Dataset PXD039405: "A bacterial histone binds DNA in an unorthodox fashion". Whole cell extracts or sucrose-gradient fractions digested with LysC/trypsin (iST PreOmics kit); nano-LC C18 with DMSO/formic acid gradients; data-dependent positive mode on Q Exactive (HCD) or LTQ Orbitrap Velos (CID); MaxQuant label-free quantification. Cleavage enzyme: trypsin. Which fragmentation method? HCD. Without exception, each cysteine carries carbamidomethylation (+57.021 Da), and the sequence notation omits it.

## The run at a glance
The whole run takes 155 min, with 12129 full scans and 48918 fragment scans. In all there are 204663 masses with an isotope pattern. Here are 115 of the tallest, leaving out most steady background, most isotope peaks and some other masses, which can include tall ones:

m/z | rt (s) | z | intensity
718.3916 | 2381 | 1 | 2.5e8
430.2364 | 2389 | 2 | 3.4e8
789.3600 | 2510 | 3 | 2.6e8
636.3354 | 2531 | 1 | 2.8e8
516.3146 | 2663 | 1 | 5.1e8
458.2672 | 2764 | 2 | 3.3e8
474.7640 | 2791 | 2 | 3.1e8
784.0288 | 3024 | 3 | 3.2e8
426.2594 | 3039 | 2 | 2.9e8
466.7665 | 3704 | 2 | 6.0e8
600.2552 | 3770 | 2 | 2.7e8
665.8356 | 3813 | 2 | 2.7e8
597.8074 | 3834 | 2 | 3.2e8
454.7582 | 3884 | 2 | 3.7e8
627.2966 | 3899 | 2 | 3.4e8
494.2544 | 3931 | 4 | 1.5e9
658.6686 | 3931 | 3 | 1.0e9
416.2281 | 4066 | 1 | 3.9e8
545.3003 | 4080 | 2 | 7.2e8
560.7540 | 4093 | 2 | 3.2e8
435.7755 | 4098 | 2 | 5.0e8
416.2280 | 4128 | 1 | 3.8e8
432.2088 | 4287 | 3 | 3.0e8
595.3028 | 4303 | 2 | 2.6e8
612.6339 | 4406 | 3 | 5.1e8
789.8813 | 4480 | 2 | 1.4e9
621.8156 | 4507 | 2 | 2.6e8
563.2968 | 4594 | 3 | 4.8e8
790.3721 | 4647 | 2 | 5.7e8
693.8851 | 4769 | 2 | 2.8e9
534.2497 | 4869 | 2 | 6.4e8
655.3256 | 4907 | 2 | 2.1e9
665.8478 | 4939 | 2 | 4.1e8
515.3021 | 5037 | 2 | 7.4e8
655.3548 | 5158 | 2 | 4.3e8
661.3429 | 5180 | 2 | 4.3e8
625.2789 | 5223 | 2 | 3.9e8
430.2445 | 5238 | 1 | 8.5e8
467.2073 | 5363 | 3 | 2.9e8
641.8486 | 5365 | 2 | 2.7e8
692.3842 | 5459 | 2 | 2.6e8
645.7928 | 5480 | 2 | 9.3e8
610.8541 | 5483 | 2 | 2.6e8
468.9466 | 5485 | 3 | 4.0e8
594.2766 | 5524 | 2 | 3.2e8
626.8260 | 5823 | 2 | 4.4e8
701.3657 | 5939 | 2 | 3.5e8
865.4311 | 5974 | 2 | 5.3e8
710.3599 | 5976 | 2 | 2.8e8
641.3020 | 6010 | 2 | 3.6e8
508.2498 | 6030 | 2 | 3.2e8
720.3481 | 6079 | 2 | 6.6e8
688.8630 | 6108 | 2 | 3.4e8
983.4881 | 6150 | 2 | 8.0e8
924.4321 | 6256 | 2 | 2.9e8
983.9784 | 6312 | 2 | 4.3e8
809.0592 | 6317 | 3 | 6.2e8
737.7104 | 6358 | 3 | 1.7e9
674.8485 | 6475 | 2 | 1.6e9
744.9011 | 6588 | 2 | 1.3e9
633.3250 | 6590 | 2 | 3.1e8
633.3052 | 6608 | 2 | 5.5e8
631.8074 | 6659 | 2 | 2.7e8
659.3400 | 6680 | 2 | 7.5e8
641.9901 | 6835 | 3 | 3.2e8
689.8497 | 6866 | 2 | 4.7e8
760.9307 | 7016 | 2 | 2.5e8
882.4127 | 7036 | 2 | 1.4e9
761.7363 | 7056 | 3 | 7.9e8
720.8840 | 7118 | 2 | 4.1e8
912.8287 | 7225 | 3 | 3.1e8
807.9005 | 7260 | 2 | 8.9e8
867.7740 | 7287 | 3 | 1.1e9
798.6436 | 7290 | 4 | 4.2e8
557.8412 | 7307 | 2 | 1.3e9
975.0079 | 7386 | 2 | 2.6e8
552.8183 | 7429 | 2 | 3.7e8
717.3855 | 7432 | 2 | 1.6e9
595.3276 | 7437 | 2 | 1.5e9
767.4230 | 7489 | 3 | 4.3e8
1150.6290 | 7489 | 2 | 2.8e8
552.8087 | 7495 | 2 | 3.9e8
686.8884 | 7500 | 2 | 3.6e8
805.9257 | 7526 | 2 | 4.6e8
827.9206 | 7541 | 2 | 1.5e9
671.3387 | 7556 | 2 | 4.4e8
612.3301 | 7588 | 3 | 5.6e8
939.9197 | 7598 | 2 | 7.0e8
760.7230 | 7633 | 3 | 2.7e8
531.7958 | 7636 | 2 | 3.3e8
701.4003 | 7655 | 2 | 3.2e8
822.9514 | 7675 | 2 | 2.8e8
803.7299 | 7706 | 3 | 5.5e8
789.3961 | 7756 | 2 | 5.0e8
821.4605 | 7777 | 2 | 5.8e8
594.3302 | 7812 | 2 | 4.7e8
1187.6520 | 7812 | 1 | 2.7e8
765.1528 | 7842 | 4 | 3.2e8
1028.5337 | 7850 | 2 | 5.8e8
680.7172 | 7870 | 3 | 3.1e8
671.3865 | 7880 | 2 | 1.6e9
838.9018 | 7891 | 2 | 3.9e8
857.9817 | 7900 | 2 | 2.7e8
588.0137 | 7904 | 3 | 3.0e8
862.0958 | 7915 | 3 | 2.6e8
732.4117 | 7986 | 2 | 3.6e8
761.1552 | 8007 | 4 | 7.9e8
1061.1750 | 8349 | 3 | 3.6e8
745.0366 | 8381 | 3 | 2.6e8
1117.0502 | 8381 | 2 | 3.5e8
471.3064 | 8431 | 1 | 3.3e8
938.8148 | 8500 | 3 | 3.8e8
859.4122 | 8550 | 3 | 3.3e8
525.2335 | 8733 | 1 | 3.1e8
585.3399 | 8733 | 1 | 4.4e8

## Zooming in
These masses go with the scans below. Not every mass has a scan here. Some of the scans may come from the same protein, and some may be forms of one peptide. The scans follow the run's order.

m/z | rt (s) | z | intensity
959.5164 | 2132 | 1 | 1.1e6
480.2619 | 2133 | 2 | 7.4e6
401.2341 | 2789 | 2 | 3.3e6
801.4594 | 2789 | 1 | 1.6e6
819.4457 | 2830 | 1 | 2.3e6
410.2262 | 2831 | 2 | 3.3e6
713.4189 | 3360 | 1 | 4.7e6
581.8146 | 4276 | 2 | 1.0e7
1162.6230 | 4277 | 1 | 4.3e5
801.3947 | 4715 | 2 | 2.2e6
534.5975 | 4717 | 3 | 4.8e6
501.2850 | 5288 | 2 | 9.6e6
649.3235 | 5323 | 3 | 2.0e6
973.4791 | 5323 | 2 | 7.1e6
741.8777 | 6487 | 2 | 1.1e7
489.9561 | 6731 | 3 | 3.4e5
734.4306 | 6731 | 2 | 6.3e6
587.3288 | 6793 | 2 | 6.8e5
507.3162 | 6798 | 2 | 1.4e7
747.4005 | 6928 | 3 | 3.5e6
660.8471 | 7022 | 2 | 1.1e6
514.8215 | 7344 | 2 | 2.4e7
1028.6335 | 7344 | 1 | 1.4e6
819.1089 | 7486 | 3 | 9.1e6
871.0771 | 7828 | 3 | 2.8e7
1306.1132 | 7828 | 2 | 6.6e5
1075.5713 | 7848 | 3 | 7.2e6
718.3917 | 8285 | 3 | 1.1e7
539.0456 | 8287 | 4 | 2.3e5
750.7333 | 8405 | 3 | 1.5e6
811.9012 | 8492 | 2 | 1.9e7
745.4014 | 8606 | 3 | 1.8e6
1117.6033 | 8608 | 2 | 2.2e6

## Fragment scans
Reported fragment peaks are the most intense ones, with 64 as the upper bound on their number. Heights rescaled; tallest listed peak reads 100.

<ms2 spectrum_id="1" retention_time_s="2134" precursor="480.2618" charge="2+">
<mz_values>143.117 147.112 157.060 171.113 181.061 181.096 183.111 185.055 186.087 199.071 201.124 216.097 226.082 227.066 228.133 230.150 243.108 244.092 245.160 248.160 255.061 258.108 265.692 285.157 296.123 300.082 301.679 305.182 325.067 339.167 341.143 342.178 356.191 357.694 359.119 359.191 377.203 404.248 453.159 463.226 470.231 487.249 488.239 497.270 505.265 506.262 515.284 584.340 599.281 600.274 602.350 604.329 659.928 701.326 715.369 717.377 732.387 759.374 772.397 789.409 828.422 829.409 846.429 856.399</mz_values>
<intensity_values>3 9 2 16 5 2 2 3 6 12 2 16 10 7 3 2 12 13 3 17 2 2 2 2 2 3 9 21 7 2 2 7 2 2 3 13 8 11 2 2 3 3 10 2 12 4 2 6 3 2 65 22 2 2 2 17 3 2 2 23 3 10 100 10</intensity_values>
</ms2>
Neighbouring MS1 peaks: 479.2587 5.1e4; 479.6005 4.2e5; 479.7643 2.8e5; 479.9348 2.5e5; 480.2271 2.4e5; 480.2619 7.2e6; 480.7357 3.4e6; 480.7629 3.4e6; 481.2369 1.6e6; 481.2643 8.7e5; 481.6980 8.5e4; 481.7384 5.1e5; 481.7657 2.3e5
Identified fragments: y1 +K at 147.112, y2 +T at 248.160, y3 +E at 377.203, y4 +Q at 505.265, y5 +V at 604.329, y6 +Q at 732.387, y7 +G at 789.409, y8 +G at 846.429, b2 +IG at 171.113, b3 +G at 228.133, b4 +Q at 356.191, y2-H2O at 230.150, y3-H2O at 359.191, y4-H2O at 487.249, y4-NH3 at 488.239, y6-NH3 at 715.369, y6-H2O^2+ at 357.694, y8-H2O at 828.422, y8-NH3 at 829.409, b4-NH3 at 339.167, a2 at 143.117, GQ internal at 186.087, GGQ internal at 243.108, QE internal at 258.108, GQV internal at 285.157, GGQV internal at 342.178
Peptide matches:
1. IGGQVQETK (99%)
From: Alkyl hydroperoxide reductase, subunit F (ahpF, Q6MK91)
Probably mixed in: NEDPTVGTK (2+, m/z 480.73): b2 at 244.092, y3 at 305.182, b3 at 359.119, y4 at 404.248, y6 at 602.350, y7 at 717.377

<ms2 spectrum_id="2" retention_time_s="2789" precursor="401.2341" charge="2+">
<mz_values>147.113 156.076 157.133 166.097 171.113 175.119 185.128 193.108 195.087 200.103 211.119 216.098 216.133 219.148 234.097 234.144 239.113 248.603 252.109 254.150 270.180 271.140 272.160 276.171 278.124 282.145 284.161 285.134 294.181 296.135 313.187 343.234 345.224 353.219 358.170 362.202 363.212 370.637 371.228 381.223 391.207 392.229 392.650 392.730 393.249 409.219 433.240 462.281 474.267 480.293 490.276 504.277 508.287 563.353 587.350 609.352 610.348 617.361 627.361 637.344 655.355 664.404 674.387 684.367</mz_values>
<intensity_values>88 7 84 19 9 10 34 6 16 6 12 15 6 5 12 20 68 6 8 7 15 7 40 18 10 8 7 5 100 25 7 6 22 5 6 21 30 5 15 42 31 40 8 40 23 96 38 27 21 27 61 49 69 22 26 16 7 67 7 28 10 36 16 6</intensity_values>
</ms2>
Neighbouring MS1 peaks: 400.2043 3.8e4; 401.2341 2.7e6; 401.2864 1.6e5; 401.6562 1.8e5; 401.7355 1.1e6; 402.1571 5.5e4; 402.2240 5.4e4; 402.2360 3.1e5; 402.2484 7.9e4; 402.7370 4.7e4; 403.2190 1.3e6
Identified fragments: y1 +K at 147.113, y2 +F at 294.181, y3 +V at 393.249, y5 +GI at 563.353, y6 +T at 664.404, b2 +HT at 239.113, b3 +G at 296.135, b4 +I at 409.219, b5 +V at 508.287, b6 +F at 655.355, y2-H2O at 276.171, b3-H2O at 278.124, b4-H2O at 391.207, b5-H2O at 490.276, b6-H2O at 637.344, a2 at 211.119, a4 at 381.223, a5 at 480.293, a6 at 627.361, prec-H2O^2+ at 392.229, GI internal at 171.113, TGI-H2O internal at 254.150, GIV internal at 270.180, TGI internal at 272.160, TGIV internal at 371.228, prec-H2O^2+ 13C at 392.730
Peptide matches:
1. HTGIVFK (99%)
From: Alkyl hydroperoxide reductase, subunit F (ahpF, Q6MK91)

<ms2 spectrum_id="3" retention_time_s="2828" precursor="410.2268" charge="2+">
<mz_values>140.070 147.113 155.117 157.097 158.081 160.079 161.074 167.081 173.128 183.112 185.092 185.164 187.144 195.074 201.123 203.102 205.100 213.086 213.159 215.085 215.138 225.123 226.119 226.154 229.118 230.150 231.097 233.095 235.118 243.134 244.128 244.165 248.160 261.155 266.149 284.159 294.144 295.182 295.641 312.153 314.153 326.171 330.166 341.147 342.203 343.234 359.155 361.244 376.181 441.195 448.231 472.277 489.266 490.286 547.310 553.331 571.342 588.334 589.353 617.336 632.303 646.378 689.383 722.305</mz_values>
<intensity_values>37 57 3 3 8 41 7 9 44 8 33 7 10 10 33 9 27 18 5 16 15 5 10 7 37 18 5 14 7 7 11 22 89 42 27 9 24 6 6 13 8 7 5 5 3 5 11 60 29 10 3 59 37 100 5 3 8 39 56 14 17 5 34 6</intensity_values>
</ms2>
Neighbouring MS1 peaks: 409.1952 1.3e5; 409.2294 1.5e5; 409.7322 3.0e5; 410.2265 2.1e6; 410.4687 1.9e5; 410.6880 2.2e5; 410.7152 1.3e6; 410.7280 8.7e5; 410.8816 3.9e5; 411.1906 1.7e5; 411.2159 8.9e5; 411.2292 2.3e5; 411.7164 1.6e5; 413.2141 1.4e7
Identified fragments: y1 +K at 147.113, y2 +T at 248.160, y3 +L at 361.244, y4 +E at 490.286, y5 +V at 589.353, y5^2+ at 295.182, b2 +ET at 231.097, b3 +V at 330.166, y2-H2O at 230.150, y3-H2O at 343.234, y4-H2O at 472.277, y5-H2O at 571.342, b2-H2O at 213.086, b3-H2O at 312.153, b4-H2O at 441.195, a2 at 203.102, TV-CO internal at 173.128, TV-H2O internal at 183.112, LT-CO internal at 187.144, TV internal at 201.123, LT internal at 215.138, EL-H2O internal at 225.123, VE internal at 229.118, EL internal at 243.134, VEL internal at 342.203
Peptide matches:
1. ETVELTK (95%)
From: Alkyl hydroperoxide reductase, subunit F (ahpF, Q6MK91)

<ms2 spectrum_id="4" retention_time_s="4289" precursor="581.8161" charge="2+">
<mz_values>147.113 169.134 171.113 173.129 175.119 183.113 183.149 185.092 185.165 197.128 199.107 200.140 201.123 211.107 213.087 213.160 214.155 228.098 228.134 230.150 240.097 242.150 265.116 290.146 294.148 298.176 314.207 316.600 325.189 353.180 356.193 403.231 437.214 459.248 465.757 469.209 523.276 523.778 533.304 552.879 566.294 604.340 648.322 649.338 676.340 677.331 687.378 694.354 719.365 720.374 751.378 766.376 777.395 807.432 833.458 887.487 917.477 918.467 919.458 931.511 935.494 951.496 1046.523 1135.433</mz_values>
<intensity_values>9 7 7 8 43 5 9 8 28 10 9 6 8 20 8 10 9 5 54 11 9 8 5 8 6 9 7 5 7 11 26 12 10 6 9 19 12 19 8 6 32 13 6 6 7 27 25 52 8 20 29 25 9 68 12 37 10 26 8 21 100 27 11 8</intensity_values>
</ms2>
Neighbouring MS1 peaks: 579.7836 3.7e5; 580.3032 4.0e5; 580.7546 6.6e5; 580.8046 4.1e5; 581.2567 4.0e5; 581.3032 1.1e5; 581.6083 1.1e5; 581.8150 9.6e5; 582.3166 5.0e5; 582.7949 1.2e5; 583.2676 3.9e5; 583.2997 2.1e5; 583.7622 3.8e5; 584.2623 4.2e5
Identified fragments: y1 +R at 175.119, y2 +D at 290.146, y3 +L at 403.231, y4 +Y at 566.294, y5 +Q at 694.354, y6 +I at 807.432, y7 +Q at 935.494, b2 +VQ at 228.134, b3 +Q at 356.193, y5-H2O at 676.340, y5-NH3 at 677.331, y7-H2O at 917.477, y7-NH3 at 918.467, y7-H2O^2+ at 459.248, y8-NH3 at 1046.523, y8-H2O^2+ at 523.276, b2-NH3 at 211.107, a2 at 200.140, QI-CO internal at 214.155, QI internal at 242.150
Peptide matches:
1. VQQIQYLDR (99%)
From: Alkyl hydroperoxide reductase, subunit F (ahpF, Q6MK91)

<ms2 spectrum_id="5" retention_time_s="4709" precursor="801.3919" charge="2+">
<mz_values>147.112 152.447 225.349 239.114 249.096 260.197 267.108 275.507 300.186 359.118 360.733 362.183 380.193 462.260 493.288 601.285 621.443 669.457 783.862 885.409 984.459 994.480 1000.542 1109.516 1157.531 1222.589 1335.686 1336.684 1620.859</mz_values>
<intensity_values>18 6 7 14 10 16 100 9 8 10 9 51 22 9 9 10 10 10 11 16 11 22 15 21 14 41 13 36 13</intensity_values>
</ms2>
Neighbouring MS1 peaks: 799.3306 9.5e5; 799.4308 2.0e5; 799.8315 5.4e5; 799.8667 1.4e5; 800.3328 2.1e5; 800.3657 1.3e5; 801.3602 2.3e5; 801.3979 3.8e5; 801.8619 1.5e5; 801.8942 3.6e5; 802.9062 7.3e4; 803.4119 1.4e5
Identified fragments: y1 +K at 147.112, y2 +I at 260.197, y9 at 994.480, y10 +D at 1109.516, y11 +I at 1222.589, y12 +I at 1335.686, b2 +HE at 267.108, b3 +I at 380.193, b8 at 885.409, y5-NH3 at 601.285, b2-H2O at 249.096, b3-H2O at 362.183, a2 at 239.114, QDD internal at 359.118
Peptide matches:
1. HEIIDGGYVQDDIK (98%)
From: Alkyl hydroperoxide reductase, subunit F (ahpF, Q6MK91)

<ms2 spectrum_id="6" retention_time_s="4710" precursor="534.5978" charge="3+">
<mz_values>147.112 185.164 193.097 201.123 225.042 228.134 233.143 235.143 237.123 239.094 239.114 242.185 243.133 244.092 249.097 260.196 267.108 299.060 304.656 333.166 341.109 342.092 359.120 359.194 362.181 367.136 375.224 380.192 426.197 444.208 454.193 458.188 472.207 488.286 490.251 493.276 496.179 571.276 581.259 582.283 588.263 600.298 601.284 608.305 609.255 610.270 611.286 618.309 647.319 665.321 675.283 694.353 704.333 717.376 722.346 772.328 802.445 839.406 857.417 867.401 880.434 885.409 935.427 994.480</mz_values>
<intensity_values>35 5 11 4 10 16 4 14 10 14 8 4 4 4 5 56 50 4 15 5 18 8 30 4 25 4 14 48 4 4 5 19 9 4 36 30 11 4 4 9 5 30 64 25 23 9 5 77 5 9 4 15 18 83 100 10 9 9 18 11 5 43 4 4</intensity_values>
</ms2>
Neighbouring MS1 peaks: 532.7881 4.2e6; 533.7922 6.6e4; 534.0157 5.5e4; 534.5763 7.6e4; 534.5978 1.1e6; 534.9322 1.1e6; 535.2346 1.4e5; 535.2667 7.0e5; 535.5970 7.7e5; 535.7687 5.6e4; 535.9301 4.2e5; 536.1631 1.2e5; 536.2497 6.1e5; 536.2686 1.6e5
The same neutral mass as scan 5, at another charge and at about the same time. The peaks in common include scan 5's b2, b3, b8, y1, y2 and y9.
Identified fragments: y1 +K at 147.112, y2 +I at 260.196, y3 +D at 375.224, y4 +D at 490.251, y5 +Q at 618.309, y6 +V at 717.376, y6^2+ at 359.194, y7 +Y at 880.434, y9 +GG at 994.480, b2 +HE at 267.108, b3 +I at 380.192, b4 +I at 493.276, b5 +D at 608.305, b5^2+ at 304.656, b6 +G at 665.321, b6^2+ at 333.166, b7 +G at 722.346, b8 +Y at 885.409, y2-H2O at 242.185, y5-H2O at 600.298, y5-NH3 at 601.284, b2-H2O at 249.097, b3-H2O at 362.181, b6-H2O at 647.319, b7-H2O at 704.333, b8-H2O at 867.401, a2 at 239.114, a7 at 694.353, a8 at 857.417, VQ internal at 228.134, EI internal at 243.133, QD internal at 244.092, QDD internal at 359.120, VQDD internal at 458.188, QDDI internal at 472.207
Peptide matches:
1. HEIIDGGYVQDDIK (99%)
From: Alkyl hydroperoxide reductase, subunit F (ahpF, Q6MK91)

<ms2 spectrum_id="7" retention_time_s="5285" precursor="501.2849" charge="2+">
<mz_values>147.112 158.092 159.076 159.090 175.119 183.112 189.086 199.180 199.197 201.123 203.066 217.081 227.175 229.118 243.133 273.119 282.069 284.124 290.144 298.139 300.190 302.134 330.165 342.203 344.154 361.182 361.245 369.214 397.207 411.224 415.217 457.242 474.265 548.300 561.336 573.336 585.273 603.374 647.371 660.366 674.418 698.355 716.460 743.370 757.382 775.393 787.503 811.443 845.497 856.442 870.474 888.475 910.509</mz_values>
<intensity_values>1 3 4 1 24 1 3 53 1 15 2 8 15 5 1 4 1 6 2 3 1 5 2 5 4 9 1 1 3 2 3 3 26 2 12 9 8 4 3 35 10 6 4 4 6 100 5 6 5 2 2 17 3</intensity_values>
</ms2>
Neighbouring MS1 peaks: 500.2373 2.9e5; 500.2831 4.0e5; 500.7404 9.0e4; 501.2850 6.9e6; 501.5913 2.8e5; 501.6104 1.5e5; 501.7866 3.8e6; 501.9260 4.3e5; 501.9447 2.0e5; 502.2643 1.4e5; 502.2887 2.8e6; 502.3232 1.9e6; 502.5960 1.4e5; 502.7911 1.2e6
Identified fragments: y1 +R at 175.119, y2 +D at 290.144, y3 +A at 361.182, y4 +I at 474.265, y5 +V at 573.336, y6 +S at 660.366, y7 +D at 775.393, y8 +L at 888.475, b2 +LL at 227.175, b3 +D at 342.203, y1-NH3 at 158.092, y2-NH3 at 273.119, y3-NH3 at 344.154, y4-NH3 at 457.242, y7-H2O at 757.382, y8-H2O at 870.474, b4-H2O at 411.224, a2 at 199.180, DS internal at 203.066, DSV-H2O internal at 284.124, SVI internal at 300.190, DSV internal at 302.134, LDSV internal at 415.217
Peptide matches:
1. LLDSVIADR (99%)
From: Alkyl hydroperoxide reductase, subunit F (ahpF, Q6MK91)
Probably mixed in: DLGGSYVLIGHSER (3+, m/z 501.59): b2 at 229.118, y5 at 585.273, y6 at 698.355, y7 at 811.443, y8 at 910.509

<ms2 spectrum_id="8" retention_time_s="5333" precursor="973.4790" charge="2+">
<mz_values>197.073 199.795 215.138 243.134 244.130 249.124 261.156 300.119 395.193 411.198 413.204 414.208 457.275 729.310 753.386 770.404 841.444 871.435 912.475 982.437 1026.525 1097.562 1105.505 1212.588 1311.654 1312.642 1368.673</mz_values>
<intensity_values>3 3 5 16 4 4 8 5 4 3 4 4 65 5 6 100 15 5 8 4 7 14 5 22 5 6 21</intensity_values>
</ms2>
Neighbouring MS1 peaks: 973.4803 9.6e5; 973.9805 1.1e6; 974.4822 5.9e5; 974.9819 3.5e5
Identified fragments: y2 +NK at 261.156, y4 +PV at 457.275, y7 +PSE at 770.404, y8 +A at 841.444, y9 +A at 912.475, y10 +N at 1026.525, y11 +A at 1097.562, y12 +D at 1212.588, y13 +V at 1311.654, y14 +G at 1368.673, b2 +LE at 243.134, b11 at 1105.505, y2-NH3 at 244.130, y7-NH3 at 753.386, b4-H2O at 413.204, a2 at 215.138, TF internal at 249.124
Peptide matches:
1. LESTFGVDANAAPSEPVNK (99%)
From: Alkyl hydroperoxide reductase, subunit F (ahpF, Q6MK91)

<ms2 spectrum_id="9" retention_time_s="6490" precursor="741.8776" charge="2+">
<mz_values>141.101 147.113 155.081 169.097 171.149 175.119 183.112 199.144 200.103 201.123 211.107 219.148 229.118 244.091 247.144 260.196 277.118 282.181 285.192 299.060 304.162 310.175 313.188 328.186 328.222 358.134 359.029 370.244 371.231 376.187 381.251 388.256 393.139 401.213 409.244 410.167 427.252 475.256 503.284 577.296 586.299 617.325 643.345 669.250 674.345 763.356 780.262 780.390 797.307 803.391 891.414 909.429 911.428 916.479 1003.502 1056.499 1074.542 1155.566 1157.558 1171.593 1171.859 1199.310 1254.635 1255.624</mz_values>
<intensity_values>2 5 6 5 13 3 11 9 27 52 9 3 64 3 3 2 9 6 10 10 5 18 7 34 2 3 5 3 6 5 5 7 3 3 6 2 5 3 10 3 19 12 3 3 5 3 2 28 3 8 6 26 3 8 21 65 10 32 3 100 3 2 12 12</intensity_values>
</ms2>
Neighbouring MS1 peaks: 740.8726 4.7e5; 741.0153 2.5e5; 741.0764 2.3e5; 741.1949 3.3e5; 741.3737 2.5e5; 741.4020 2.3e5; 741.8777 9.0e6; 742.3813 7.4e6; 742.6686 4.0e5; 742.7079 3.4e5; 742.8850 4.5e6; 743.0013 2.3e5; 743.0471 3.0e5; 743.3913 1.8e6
Identified fragments: y1 +K at 147.113, y2 +L at 260.196, y3 +Q at 388.256, y4 +D at 503.284, y5 +N at 617.325, y6 +Y at 780.390, y7 +E at 909.429, y8 +F at 1056.499, y9 +V at 1155.566, y10 +V at 1254.635, b2 +EV at 229.118, b3 +V at 328.186, b4 +V at 427.252, y3-H2O at 370.244, y3-NH3 at 371.231, y6-NH3 at 763.356, y7-H2O at 891.414, b2-H2O at 211.107, b3-H2O at 310.175, b4-H2O at 409.244, a2 at 201.123, VV-CO internal at 171.149, VV internal at 199.144, VF-CO internal at 219.148, DQ internal at 244.091, VF internal at 247.144, FE internal at 277.118, NDQ internal at 358.134, VFE internal at 376.187, YND internal at 393.139, VVFE internal at 475.256
Peptide matches:
1. EVVVFEYNDQLK (99%)
From: Alkyl hydroperoxide reductase, subunit F (ahpF, Q6MK91)
Probably mixed in: AGALPASLEQLEER (2+, m/z 742.39): y1 at 175.119, b3 at 200.103, y2 at 304.162, b4 at 313.188, y5 at 674.345, y6 at 803.391, y8 at 1003.502, y9 at 1074.542, y10 at 1171.593

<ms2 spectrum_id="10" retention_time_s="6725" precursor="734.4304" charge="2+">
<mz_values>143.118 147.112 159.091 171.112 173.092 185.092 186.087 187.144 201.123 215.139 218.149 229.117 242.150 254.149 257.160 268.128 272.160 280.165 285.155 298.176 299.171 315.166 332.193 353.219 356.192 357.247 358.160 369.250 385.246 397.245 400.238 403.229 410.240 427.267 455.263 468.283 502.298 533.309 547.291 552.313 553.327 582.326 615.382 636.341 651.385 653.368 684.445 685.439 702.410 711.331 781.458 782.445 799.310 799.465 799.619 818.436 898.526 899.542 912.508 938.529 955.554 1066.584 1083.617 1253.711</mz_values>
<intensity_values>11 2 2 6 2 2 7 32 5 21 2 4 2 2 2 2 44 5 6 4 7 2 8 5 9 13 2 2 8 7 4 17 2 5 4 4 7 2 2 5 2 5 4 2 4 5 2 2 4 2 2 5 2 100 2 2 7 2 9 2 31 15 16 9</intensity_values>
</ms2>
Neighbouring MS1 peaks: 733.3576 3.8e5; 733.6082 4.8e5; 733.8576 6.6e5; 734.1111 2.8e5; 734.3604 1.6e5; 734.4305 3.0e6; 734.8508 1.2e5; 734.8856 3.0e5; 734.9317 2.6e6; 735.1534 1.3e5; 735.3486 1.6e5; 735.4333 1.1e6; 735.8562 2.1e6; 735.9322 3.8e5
Identified fragments: y1 +K at 147.112, y2 +A at 218.149, y3 +N at 332.193, y4 +A at 403.229, y5 +V at 502.298, y6 +L at 615.382, y7 +S at 702.410, y8 +P at 799.465, y8^2+ at 400.238, y9 +V at 898.526, y10 +G at 955.554, y11 +Q at 1083.617, y13 +GI at 1253.711, b2 +TL at 215.139, b3 +G at 272.160, b4 +I at 385.246, y2-NH3 at 201.123, y3-NH3 at 315.166, y8-H2O at 781.458, y8-NH3 at 782.445, y10-NH3 at 938.529, y11-NH3 at 1066.584, y11-H2O^2+ at 533.309, b3-H2O at 254.149, b6-H2O at 552.313, b7-H2O at 651.385, a2 at 187.144, a4 at 357.247, LG-CO internal at 143.118, LG internal at 171.112, PS internal at 185.092, QG internal at 186.087, IQ internal at 242.150, PSL-H2O internal at 280.165, QGV internal at 285.155, PSL internal at 298.176, GIQ internal at 299.171, GIQG internal at 356.192, VPSL internal at 397.245, PSLVA internal at 468.283, PSLVAN internal at 582.326
Peptide matches:
1. TLGIQGVPSLVANAK (99%)
From: Alkyl hydroperoxide reductase, subunit F (ahpF, Q6MK91)

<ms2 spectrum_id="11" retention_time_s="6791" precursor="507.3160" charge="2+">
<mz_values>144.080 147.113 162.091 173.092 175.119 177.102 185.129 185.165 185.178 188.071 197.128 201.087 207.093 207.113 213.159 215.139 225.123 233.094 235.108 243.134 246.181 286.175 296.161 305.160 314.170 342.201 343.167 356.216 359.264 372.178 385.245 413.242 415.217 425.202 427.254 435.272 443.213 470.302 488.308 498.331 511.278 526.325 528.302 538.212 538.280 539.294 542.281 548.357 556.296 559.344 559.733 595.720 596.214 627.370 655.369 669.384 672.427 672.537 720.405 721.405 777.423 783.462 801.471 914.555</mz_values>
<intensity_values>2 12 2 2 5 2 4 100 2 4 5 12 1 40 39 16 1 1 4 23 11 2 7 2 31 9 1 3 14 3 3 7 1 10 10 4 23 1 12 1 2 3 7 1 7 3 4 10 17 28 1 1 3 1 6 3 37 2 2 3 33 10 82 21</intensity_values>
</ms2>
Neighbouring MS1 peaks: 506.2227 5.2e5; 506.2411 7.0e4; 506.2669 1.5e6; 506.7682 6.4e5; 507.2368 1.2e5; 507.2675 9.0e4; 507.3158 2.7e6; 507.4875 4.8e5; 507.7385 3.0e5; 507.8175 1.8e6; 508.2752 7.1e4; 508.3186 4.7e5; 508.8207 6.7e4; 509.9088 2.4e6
Identified fragments: y1 +K at 147.113, y2 +V at 246.181, y5 +NRR at 672.427, y6 +E at 801.471, y7 +L at 914.555, b2 +VL at 213.159, b3 +E at 342.201, y6-H2O at 783.462, a2 at 185.165, LE-CO internal at 215.139, LE-H2O internal at 225.123, LE internal at 243.134, NRR internal at 427.254, ENRR internal at 556.296
Peptide matches:
1. VLENRRVK (95%)
From: Alkyl hydroperoxide reductase, subunit F (ahpF, Q6MK91)
Probably mixed in: SFGGDILFR (2+, m/z 506.27): y1 at 175.119, b2 at 235.108, y3 at 435.272, y4 at 548.357, y6 at 720.405, y7 at 777.423

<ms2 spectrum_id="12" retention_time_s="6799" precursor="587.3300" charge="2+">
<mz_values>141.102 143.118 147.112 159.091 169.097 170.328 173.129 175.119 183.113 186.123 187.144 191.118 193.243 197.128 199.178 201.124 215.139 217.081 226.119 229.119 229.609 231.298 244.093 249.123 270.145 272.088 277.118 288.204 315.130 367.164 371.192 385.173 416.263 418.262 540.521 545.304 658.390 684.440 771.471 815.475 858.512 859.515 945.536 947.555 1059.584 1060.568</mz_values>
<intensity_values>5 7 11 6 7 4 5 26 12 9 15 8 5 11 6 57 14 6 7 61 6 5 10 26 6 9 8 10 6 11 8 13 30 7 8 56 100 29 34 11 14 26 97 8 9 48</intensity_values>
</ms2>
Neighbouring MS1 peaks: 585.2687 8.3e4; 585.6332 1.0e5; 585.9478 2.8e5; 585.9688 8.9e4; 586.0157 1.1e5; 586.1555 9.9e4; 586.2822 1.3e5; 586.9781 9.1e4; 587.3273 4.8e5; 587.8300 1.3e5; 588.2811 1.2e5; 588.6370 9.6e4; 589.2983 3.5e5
Identified fragments: y1 +R at 175.119, y2 +L at 288.204, y3 +Q at 416.263, y4 +E at 545.304, y5 +L at 658.390, y6 +L at 771.471, y7 +S at 858.512, y8 +S at 945.536, y9 +D at 1060.568, b2 +LD at 229.119, b4-H2O at 385.173, a2 at 201.124, LEQ internal at 371.192
Peptide matches:
1. LDSSLLEQLR (99%)
From: Alkyl hydroperoxide reductase, subunit F (ahpF, Q6MK91)

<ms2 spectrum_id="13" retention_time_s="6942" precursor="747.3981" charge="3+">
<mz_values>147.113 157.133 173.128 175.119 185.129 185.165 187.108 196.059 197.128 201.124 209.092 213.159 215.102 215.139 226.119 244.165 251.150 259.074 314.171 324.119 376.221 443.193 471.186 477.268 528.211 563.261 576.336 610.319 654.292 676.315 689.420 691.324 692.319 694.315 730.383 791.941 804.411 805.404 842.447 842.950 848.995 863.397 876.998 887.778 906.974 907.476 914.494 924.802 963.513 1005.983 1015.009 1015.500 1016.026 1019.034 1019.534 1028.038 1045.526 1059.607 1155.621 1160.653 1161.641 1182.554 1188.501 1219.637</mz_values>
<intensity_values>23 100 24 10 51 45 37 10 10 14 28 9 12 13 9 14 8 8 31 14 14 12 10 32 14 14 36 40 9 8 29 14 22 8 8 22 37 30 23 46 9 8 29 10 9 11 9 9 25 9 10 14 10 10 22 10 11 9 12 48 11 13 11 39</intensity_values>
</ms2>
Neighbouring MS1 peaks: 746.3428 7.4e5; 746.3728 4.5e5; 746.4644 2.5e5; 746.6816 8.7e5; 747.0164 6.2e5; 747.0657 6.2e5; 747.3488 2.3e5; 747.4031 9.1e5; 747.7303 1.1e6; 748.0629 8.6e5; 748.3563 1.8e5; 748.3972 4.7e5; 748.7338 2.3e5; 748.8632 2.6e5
Identified fragments: y1 +K at 147.113, y4 +TGA at 376.221, y5 +T at 477.268, y6 +V at 576.336, y7 +I at 689.420, y11 at 1059.607, y12 +T at 1160.653, y17^2+ at 842.447, y18^2+ +E at 906.974, y19^2+ +L at 963.513, y20^2+ +E at 1028.038, b2 +AI at 185.129, b3 +E at 314.171, y2-NH3 at 201.124, y20-H2O^2+ at 1019.034, a2 at 157.133, y17^2+ 13C at 842.950, y18^2+ 13C at 907.476, y20-H2O^2+ 13C at 1019.534
Peptide matches:
1. AIELESGEHLTADAIIVTTGAK at M+1 (99%)
From: Alkyl hydroperoxide reductase, subunit F (ahpF, Q6MK91)

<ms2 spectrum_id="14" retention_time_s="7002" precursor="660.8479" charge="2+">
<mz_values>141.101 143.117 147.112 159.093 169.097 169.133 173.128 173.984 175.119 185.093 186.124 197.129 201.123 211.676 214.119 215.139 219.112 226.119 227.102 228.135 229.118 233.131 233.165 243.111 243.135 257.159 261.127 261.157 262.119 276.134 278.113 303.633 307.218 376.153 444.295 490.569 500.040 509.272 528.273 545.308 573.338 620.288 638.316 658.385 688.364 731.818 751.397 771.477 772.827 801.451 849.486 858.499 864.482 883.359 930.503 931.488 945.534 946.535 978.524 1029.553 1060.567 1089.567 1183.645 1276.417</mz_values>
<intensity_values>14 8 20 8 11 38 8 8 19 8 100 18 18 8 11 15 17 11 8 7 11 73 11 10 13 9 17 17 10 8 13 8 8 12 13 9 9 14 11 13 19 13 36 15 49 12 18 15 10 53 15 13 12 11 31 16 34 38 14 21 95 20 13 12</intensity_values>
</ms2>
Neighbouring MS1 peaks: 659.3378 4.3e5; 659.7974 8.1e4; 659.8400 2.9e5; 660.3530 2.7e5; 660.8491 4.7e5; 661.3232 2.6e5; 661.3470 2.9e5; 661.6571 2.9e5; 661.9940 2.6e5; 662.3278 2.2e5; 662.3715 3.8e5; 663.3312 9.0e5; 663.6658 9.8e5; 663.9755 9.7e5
Relative to scan 12, this peptide measures about 147.04 Da heavier. Recurring here: that scan's y1, y4, y5, y6, y7, y8 and y9. Moved by the same mass: that scan's b2 to 376.153 (b3 here).
Identified fragments: y1 +R at 175.119, y4 +EQL at 545.308, y5 +L at 658.385, y6 +L at 771.477, y7 +S at 858.499, y8 +S at 945.534, y9 +D at 1060.567, b2 +M[Oxidation]L at 261.127, b3 +D at 376.153, y4-NH3 at 528.273, b2-CH4SO at 197.129, b2-H2O at 243.111, a2 at 233.131, y8 13C at 946.535
Peptide matches:
1. M[Oxidation]LDSSLLEQLR (99%)
From: Alkyl hydroperoxide reductase, subunit F (ahpF, Q6MK91)

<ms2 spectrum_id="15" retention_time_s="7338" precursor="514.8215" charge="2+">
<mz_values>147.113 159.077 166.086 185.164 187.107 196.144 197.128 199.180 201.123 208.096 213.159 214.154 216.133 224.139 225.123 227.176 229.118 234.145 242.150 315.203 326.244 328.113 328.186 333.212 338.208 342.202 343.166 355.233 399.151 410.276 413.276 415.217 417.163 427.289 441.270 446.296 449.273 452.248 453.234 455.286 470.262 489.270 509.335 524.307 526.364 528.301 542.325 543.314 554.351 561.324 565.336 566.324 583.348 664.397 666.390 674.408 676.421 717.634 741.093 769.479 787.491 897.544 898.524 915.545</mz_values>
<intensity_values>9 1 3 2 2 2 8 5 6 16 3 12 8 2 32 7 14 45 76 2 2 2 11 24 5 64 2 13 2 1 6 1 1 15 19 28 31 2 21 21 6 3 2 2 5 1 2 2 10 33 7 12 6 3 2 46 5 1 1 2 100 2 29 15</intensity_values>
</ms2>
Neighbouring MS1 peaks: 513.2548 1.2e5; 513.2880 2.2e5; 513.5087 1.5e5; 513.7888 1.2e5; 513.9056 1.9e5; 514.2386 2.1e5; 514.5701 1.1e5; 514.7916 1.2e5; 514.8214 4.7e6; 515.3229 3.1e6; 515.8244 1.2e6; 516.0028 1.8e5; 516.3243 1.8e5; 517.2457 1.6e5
Identified fragments: y1 +K at 147.113, y2 +S at 234.145, y3 +V at 333.212, y4 +L at 446.296, y5 +D at 561.324, y6 +L at 674.408, y7 +L at 787.491, y8 +Q at 915.545, b2 +IQ at 242.150, b3 +L at 355.233, b5 +LD at 583.348, y2-H2O at 216.133, y3-H2O at 315.203, y5-H2O at 543.314, y7-H2O at 769.479, y8-H2O at 897.544, y8-NH3 at 898.524, y8-H2O^2+ at 449.273, b2-H2O at 224.139, b2-NH3 at 225.123, b3-NH3 at 338.208, b5-H2O at 565.336, a2 at 214.154, LV-CO internal at 185.164, VS internal at 187.107, LL-CO internal at 199.180, LD-CO internal at 201.123, LV internal at 213.159, LL internal at 227.176, LD internal at 229.118, DLV internal at 328.186, LLD internal at 342.202, DLVS internal at 415.217, LDLV internal at 441.270, LLDL internal at 455.286, QLLD internal at 470.262
Peptide matches:
1. IQLLDLVSK (99%)
From: Alkyl hydroperoxide reductase, subunit F (ahpF, Q6MK91)

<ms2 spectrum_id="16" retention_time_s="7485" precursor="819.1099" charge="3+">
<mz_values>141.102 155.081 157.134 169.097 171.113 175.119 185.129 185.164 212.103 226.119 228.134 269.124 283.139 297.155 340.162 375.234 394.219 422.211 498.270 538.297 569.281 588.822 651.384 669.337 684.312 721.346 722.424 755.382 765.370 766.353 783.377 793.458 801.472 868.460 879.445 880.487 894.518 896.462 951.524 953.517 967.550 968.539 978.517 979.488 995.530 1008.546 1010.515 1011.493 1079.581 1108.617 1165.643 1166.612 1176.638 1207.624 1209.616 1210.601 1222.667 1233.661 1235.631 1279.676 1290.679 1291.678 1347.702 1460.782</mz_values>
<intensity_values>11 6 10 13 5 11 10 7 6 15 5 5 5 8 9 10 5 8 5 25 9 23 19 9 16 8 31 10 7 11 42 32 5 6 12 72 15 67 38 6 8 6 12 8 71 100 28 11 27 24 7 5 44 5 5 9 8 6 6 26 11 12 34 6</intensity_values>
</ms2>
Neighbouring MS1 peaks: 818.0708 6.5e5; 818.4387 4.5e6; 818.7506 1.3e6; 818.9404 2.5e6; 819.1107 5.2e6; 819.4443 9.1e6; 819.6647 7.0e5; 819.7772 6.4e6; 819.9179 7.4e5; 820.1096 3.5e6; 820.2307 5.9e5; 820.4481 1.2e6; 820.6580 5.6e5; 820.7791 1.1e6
Identified fragments: y1 +R at 175.119, y3 +TV at 375.234, y4 +Y at 538.297, y5 +I at 651.384, y6 +A at 722.424, y7 +A at 793.458, y8 +S at 880.487, y9 +A at 951.524, y10 +G at 1008.546, y11 +A at 1079.581, y12 +P at 1176.638, y12^2+ at 588.822, y13 +G at 1233.661, y14 +G at 1290.679, y15 +G at 1347.702, y16 +I at 1460.782, b2 +NL at 228.134, b4 +GH at 422.211, b5 +F at 569.281, b6 +D at 684.312, b7 +V at 783.377, b8 +L at 896.462, b9 +V at 995.530, b9^2+ at 498.270, b10 +I at 1108.617, b11 +G at 1165.643, b12 +G at 1222.667, b13 +G at 1279.676, b7-H2O at 765.370, b7-NH3 at 766.353, b8-NH3 at 879.445, a4 at 394.219, a7 at 755.382, PA-CO internal at 141.102, GP internal at 155.081, AI-CO internal at 157.134, PA internal at 169.097, LG internal at 171.113, AI internal at 185.129, GGP internal at 212.103, GPA internal at 226.119, GGGP internal at 269.124, GGPA internal at 283.139, PAGA internal at 297.155, y14 13C at 1291.678
Peptide matches:
1. NLGHFDVLVIGGGPAGASAAIYTVR (99%)
From: Alkyl hydroperoxide reductase, subunit F (ahpF, Q6MK91)

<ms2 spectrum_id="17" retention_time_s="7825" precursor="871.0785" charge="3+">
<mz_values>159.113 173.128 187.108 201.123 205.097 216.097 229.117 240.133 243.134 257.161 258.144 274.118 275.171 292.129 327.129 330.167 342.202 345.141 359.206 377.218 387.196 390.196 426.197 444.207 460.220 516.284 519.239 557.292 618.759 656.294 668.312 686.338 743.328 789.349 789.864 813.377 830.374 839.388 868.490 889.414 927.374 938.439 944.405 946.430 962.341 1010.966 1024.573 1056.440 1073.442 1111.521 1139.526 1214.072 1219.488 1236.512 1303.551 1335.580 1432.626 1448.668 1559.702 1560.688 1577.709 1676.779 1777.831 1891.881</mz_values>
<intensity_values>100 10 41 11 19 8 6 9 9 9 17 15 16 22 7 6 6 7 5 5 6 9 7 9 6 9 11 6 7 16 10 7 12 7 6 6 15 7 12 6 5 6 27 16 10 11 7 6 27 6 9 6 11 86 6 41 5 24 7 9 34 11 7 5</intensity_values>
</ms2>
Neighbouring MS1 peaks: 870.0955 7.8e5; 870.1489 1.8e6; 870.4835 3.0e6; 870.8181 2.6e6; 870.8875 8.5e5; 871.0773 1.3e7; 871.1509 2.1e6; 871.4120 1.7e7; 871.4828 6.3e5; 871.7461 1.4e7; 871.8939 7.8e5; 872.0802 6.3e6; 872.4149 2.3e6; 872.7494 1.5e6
Identified fragments: y2 +QK at 275.171, y3 +D at 390.196, y4 +E at 519.239, y5 +H at 656.294, y6 +S at 743.328, y7 +S at 830.374, y8 +N at 944.405, y9 +E at 1073.442, y10 +Y at 1236.512, y10^2+ at 618.759, y11 +V at 1335.580, y12 +L at 1448.668, y13 +E at 1577.709, y13^2+ at 789.349, y14 +V at 1676.779, y15 +T at 1777.831, y15^2+ at 889.414, y16 +N at 1891.881, y16^2+ at 946.430, y17^2+ +E at 1010.966, y20^2+ +GSL at 1139.526, b2 +SV at 187.108, b20^2+ at 1111.521, y2-H2O at 257.161, y2-NH3 at 258.144, y8-NH3 at 927.374, y9-NH3 at 1056.440, y10-NH3 at 1219.488, y13-H2O at 1559.702, y13-NH3 at 1560.688, b5-H2O at 460.220, a2 at 159.113, SL-CO internal at 173.128, SL internal at 201.123, FG internal at 205.097, NT internal at 216.097, VE internal at 229.117, LE internal at 243.134, FGS-H2O internal at 274.118, FGS internal at 292.129, ENT-H2O internal at 327.129, SLE internal at 330.167, VEL internal at 342.202, ENT internal at 345.141, SLEN internal at 444.207
Peptide matches:
1. SVFGSLENTVELVYENSSHEDQK (99%)
From: Alkyl hydroperoxide reductase, subunit F (ahpF, Q6MK91)

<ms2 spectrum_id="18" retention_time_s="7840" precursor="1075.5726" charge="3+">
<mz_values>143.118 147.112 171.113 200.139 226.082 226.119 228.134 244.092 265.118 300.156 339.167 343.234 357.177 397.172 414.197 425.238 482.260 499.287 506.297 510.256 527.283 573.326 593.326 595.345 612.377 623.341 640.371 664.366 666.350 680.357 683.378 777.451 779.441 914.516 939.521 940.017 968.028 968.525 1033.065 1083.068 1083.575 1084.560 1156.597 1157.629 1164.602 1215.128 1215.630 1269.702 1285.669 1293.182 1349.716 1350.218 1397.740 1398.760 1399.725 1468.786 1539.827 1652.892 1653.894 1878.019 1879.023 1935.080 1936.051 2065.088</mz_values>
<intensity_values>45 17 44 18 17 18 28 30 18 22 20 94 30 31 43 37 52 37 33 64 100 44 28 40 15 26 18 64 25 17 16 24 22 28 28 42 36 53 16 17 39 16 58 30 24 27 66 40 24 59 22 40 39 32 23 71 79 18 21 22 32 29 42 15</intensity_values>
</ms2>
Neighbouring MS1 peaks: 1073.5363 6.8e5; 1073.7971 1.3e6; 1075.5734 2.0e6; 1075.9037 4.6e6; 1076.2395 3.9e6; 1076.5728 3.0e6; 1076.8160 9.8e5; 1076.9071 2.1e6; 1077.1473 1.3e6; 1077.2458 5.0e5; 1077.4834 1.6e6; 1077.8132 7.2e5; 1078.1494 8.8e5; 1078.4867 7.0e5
Identified fragments: y1 +K at 147.112, y3 +PV at 343.234, y4 +Y at 506.297, y5 +S at 593.326, y6 +A at 664.366, y7 +I at 777.451, y8 +H at 914.516, y10 +NQ at 1156.597, y11 +L at 1269.702, y12 +Q at 1397.740, y13 +A at 1468.786, y14 +A at 1539.827, y15 +L at 1652.892, y17 +PQ at 1878.019, y17^2+ at 939.521, y18^2+ +G at 968.028, y20^2+ +TE at 1083.068, y21^2+ +Y at 1164.602, y22^2+ +T at 1215.128, y24^2+ +GV at 1293.182, y25^2+ +I at 1349.716, b2 +GI at 171.113, b3 +E at 300.156, b4 +N at 414.197, b5 +L at 527.283, b6 +I at 640.371, b4-NH3 at 397.172, b5-NH3 at 510.256, b6-NH3 at 623.341, b7-NH3 at 680.357, b8-NH3 at 779.441, b23-H2O^2+ at 1215.630, a2 at 143.118, a5 at 499.287, NL-CO internal at 200.139, EN-H2O internal at 226.082, PQ internal at 226.119, NL internal at 228.134, EN internal at 244.092, TY internal at 265.118, IEN-H2O internal at 339.167, IEN internal at 357.177, y17^2+ 13C at 940.017, y18^2+ 13C at 968.525, y20^2+ 13C at 1083.575, y25^2+ 13C at 1350.218, y15 13C at 1653.894, y17 13C at 1879.023
Peptide matches:
1. GIENLIGVTYTEGPQLAAQLNQHIASYPVK (99%)
From: Alkyl hydroperoxide reductase, subunit F (ahpF, Q6MK91)

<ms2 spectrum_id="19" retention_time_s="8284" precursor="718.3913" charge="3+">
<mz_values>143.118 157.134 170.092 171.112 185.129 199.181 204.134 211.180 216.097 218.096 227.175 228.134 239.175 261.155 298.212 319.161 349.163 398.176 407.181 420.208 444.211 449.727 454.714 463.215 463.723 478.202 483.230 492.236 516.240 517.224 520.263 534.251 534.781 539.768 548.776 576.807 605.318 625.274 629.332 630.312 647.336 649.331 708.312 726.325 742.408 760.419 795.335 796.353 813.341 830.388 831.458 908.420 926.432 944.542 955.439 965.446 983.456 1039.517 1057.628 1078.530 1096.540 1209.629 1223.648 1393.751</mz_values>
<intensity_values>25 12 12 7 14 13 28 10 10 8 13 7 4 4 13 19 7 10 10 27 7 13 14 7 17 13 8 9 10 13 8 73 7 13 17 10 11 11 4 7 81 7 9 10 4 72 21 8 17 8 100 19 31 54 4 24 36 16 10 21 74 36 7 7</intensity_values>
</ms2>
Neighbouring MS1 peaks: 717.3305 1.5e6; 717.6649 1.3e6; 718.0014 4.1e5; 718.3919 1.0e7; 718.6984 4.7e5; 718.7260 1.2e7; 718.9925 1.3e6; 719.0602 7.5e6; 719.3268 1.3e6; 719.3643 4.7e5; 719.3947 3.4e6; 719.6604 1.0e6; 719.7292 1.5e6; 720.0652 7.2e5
Identified fragments: y2 +GK at 204.134, y3 +D at 319.161, y4 +T at 420.208, y5 +N at 534.251, y6 +L at 647.336, y7 +I at 760.419, y8 +A at 831.458, y9 +L at 944.542, y10 +I at 1057.628, b2 +GI at 171.112, b10 at 983.456, b10^2+ at 492.236, b11 +L at 1096.540, b11^2+ at 548.776, b12 +I at 1209.629, b12^2+ at 605.318, b14 +LA at 1393.751, y5-H2O at 516.240, y5-NH3 at 517.224, y6-H2O at 629.332, y7-H2O at 742.408, b10-H2O at 965.446, b10-H2O^2+ at 483.230, b11-H2O at 1078.530, b11-H2O^2+ at 539.768, a2 at 143.118, LA-CO internal at 157.134, LA internal at 185.129, LI-CO internal at 199.181, NT internal at 216.097, LI internal at 227.175, LN internal at 228.134, ILA internal at 298.212, PGGH internal at 349.163, LNTD internal at 444.211, PGGHE internal at 478.202, PGGHEF internal at 625.274
Peptide matches:
1. GIPGGHEFTSLILAILNTDGK (99%)
From: Alkyl hydroperoxide reductase, subunit F (ahpF, Q6MK91)

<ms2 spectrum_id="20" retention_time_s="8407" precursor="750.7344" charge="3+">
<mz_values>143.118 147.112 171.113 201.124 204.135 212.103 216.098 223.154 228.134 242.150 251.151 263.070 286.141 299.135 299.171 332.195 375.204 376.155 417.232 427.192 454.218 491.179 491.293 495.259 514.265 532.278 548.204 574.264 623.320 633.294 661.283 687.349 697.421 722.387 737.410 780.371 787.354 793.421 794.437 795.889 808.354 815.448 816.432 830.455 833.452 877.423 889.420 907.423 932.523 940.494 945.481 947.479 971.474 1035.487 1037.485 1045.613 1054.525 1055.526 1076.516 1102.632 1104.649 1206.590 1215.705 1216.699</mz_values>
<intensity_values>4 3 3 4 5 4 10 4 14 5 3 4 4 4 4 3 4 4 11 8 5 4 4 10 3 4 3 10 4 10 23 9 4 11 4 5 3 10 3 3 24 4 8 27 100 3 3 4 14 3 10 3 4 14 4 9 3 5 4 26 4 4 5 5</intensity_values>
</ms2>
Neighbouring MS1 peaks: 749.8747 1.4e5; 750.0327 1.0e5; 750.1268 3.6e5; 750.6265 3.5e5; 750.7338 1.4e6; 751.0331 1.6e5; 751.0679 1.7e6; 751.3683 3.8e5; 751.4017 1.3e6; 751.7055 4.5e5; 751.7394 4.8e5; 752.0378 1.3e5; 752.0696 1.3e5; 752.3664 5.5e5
Identified fragments: y1 +K at 147.112, y3^2+ +FL at 204.135, y7 at 833.452, y7^2+ at 417.232, y8 +V at 932.523, y9 +L at 1045.613, y10 +G at 1102.632, y11 +I at 1215.705, b2 +M[Oxidation]D at 263.070, b3 +L at 376.155, b4 +D at 491.179, b5 +G at 548.204, b6 +I at 661.283, b7 +F at 808.354, b8 +V at 907.423, b9 +Q at 1035.487, y7-H2O at 815.448, y7-NH3 at 816.432, b8-H2O at 889.420, a6 at 633.294, GI-CO internal at 143.118, GI internal at 171.113, PN internal at 212.103, SQ internal at 216.098, VQ internal at 228.134, QI internal at 242.150, LDG internal at 286.141, PNS internal at 299.135, QIG internal at 299.171, FVQ internal at 375.204, PNSQ internal at 427.192, PNSQF internal at 574.264, PNSQFL internal at 687.349, y11 13C at 1216.699
Peptide matches:
1. M[Oxidation]DLDGIFVQIGLVPNSQFLK (99%)
From: Alkyl hydroperoxide reductase, subunit F (ahpF, Q6MK91)

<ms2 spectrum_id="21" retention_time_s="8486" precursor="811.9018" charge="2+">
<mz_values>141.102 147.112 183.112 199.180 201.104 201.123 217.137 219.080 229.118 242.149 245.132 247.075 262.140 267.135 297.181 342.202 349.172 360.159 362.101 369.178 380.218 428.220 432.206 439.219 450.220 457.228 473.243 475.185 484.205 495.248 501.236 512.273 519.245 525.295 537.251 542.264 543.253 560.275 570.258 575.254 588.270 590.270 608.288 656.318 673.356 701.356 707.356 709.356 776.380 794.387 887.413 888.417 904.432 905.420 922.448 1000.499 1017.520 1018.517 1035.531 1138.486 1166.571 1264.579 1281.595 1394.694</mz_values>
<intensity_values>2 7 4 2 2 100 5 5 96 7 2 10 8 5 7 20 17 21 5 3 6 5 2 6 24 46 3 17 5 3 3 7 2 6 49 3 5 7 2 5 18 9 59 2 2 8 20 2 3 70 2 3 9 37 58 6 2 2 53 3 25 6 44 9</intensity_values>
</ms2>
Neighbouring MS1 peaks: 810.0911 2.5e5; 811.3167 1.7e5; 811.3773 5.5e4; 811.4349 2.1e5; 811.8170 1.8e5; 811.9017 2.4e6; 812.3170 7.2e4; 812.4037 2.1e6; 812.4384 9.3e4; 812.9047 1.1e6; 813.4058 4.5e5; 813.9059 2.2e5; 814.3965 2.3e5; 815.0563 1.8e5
Identified fragments: y1 +K at 147.112, y2 +D at 262.140, y3 +S at 349.172, y4 +T at 450.220, y5 +S at 537.251, y6 +A at 608.288, y7 +V at 707.356, y8 +S at 794.387, y9 +Q at 922.448, y10 +L at 1035.531, y11 +M at 1166.571, y12 +D at 1281.595, y13 +L at 1394.694, b2 +DL at 229.118, b3 +L at 342.202, b4 +D at 457.228, b5 +M at 588.270, b6 +L at 701.356, y4-H2O at 432.206, y5-H2O at 519.245, y8-H2O at 776.380, y9-H2O at 904.432, y9-NH3 at 905.420, y10-H2O at 1017.520, y12-NH3 at 1264.579, b4-H2O at 439.219, b5-H2O at 570.258, a2 at 201.123, a5 at 560.275, a6 at 673.356, ML-CO internal at 217.137, DM-CO internal at 219.080, LQ internal at 242.149, ML internal at 245.132, DM internal at 247.075, LDM internal at 360.159, LLDM internal at 473.243, y10-H2O 13C at 1018.517
Peptide matches:
1. DLLDMLQSVASTSDK (99%)
From: Alkyl hydroperoxide reductase, subunit F (ahpF, Q6MK91)

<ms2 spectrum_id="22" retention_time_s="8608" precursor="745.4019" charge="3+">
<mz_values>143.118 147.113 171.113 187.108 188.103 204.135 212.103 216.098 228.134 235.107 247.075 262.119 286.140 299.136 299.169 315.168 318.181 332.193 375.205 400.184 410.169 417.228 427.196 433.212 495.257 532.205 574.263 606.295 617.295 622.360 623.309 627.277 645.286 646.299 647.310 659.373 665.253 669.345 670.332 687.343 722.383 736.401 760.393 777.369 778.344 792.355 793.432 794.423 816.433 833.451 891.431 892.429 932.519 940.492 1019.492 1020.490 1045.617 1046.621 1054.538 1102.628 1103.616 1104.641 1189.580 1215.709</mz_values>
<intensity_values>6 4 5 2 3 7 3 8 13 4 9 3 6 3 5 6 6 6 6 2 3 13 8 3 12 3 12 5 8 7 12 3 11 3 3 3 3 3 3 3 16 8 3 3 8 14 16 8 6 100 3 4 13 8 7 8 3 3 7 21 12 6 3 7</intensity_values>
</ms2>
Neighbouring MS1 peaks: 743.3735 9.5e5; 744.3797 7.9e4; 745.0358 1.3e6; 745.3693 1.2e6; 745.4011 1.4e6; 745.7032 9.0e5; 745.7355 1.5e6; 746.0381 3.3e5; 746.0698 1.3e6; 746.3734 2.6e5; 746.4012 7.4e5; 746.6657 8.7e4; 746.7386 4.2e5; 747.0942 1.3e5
Compared with scan 20, this peptide measures about 16.00 Da lighter. Shared peaks include scan 20's y1, y3^2+, y7, y7^2+, y8, y9, y10 and y11. Moved by the same mass: that scan's b2 to 247.075, b5 to 532.205, b6 to 645.286, b7 to 792.355, b8 to 891.431.
Identified fragments: y1 +K at 147.113, y3^2+ +FL at 204.135, y5 +SQ at 622.360, y6 +N at 736.401, y7 +P at 833.451, y7^2+ at 417.228, y8 +V at 932.519, y9 +L at 1045.617, y10 +G at 1102.628, y11 +I at 1215.709, b2 +MD at 247.075, b5 +LDG at 532.205, b6 +I at 645.286, b7 +F at 792.355, b8 +V at 891.431, b9 +Q at 1019.492, b11 +IG at 1189.580, y7-NH3 at 816.433, b6-H2O at 627.277, a6 at 617.295, GI-CO internal at 143.118, GI internal at 171.113, PN internal at 212.103, VQ internal at 228.134, LDG internal at 286.140, PNS internal at 299.136, QIG internal at 299.169, GIF internal at 318.181, FVQ internal at 375.205, PNSQ internal at 427.196, PNSQF internal at 574.263, PNSQFL internal at 687.343, b9 13C at 1020.490, y9 13C at 1046.621
Peptide matches:
1. MDLDGIFVQIGLVPNSQFLK (99%)
From: Alkyl hydroperoxide reductase, subunit F (ahpF, Q6MK91)
Probably mixed in: NTDFFGLVDGLNFAVQYQGK (3+, m/z 745.04): b2 at 216.098, y3 at 332.193, y4 at 495.257, y6 at 722.383, y8 at 940.492, y9 at 1054.538

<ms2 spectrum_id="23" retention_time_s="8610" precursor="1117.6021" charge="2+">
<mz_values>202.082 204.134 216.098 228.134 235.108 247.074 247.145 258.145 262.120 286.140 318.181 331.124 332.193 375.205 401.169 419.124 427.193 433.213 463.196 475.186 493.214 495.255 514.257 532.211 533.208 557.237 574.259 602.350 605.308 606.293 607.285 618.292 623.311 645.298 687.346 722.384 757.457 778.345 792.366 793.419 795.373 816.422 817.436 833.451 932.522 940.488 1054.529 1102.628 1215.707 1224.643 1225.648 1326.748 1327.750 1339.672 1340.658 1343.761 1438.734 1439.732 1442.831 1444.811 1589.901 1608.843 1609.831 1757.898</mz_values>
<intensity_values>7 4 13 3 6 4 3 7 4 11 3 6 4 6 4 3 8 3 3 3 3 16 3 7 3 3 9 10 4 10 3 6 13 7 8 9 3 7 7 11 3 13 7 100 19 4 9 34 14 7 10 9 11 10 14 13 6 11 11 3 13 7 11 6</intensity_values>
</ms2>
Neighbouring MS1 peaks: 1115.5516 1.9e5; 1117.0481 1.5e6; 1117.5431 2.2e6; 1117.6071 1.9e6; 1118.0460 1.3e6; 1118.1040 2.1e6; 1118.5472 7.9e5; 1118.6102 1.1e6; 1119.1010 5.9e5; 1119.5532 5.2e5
The same neutral mass as scan 22, in a different charge state and at about the same time. Recurring here: that scan's b2, b5, b6, b7, y7, y8, y10 and y11.
Identified fragments: y7 at 833.451, y8 +V at 932.522, y10 +GL at 1102.628, y11 +I at 1215.707, y12 +Q at 1343.761, y13 +V at 1442.831, y14 +F at 1589.901, b2 +MD at 247.074, b4 +LD at 475.186, b5 +G at 532.211, b6 +I at 645.298, b7 +F at 792.366, y7-NH3 at 816.422, y12-NH3 at 1326.748, NS internal at 202.082, VQ internal at 228.134, FV internal at 247.145, LDG internal at 286.140, GIF internal at 318.181, FVQ internal at 375.205, DLDG internal at 401.169, PNSQ internal at 427.193, PNSQF internal at 574.259, PNSQFL internal at 687.346, y12-NH3 13C at 1327.750
Peptide matches:
1. MDLDGIFVQIGLVPNSQFLK (99%)
From: Alkyl hydroperoxide reductase, subunit F (ahpF, Q6MK91)
Probably mixed in: NTDFFGLVDGLNFAVQYQGK (2+, m/z 1117.05): y2 at 204.134, b2 at 216.098, b3 at 331.124, y3 at 332.193, y4 at 495.255, y5 at 623.311, y6 at 722.384, y7 at 793.419, y8 at 940.488, y9 at 1054.529, y11 at 1224.643, y12 at 1339.672, y13 at 1438.734, y15 at 1608.843

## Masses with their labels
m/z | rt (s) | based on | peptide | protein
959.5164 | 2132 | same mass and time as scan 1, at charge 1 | IGGQVQETK | ahpF
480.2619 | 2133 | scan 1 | IGGQVQETK | ahpF
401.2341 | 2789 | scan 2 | HTGIVFK | ahpF
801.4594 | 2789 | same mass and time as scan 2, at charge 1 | HTGIVFK | ahpF
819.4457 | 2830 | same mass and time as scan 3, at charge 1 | ETVELTK | ahpF
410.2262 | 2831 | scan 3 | ETVELTK | ahpF
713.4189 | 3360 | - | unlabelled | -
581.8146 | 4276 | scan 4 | VQQIQYLDR | ahpF
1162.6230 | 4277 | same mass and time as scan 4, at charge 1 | VQQIQYLDR | ahpF
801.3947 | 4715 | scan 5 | HEIIDGGYVQDDIK | ahpF
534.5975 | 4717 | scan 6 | HEIIDGGYVQDDIK | ahpF
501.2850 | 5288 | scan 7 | LLDSVIADR | ahpF
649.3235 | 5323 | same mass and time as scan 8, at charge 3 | LESTFGVDANAAPSEPVNK | ahpF
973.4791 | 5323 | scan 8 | LESTFGVDANAAPSEPVNK | ahpF
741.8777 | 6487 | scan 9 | EVVVFEYNDQLK | ahpF
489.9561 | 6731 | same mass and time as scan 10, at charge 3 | TLGIQGVPSLVANAK | ahpF
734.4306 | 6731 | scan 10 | TLGIQGVPSLVANAK | ahpF
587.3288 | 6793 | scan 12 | LDSSLLEQLR | ahpF
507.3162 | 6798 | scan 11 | VLENRRVK | ahpF
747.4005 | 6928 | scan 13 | AIELESGEHLTADAIIVTTGAK at M+1 | ahpF
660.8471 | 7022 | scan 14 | M[Oxidation]LDSSLLEQLR | ahpF
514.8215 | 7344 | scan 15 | IQLLDLVSK | ahpF
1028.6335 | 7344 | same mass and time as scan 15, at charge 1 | IQLLDLVSK | ahpF
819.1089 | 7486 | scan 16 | NLGHFDVLVIGGGPAGASAAIYTVR | ahpF
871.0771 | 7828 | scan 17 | SVFGSLENTVELVYENSSHEDQK | ahpF
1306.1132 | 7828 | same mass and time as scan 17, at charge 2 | SVFGSLENTVELVYENSSHEDQK | ahpF
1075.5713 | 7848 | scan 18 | GIENLIGVTYTEGPQLAAQLNQHIASYPVK | ahpF
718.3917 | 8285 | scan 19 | GIPGGHEFTSLILAILNTDGK | ahpF
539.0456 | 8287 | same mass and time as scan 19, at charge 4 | GIPGGHEFTSLILAILNTDGK | ahpF
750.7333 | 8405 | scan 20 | M[Oxidation]DLDGIFVQIGLVPNSQFLK | ahpF
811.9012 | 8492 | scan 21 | DLLDMLQSVASTSDK | ahpF
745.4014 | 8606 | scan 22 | MDLDGIFVQIGLVPNSQFLK | ahpF
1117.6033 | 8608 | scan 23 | MDLDGIFVQIGLVPNSQFLK | ahpF

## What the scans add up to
- Scans 1, 2, 3, 4, 5, 6, 7, 8, 9, 10, 11, 12, 13, 14, 15, 16, 17, 18, 19, 20, 21, 22 and 23: 20 peptides of Alkyl hydroperoxide reductase, subunit F (ahpF, Q6MK91). These scans cover residues 1-49, 73-100, 103-111, 151-179, 186-238, 250-296, 306-327, 382-393, 426-434 and 442-468 of its 521 residues.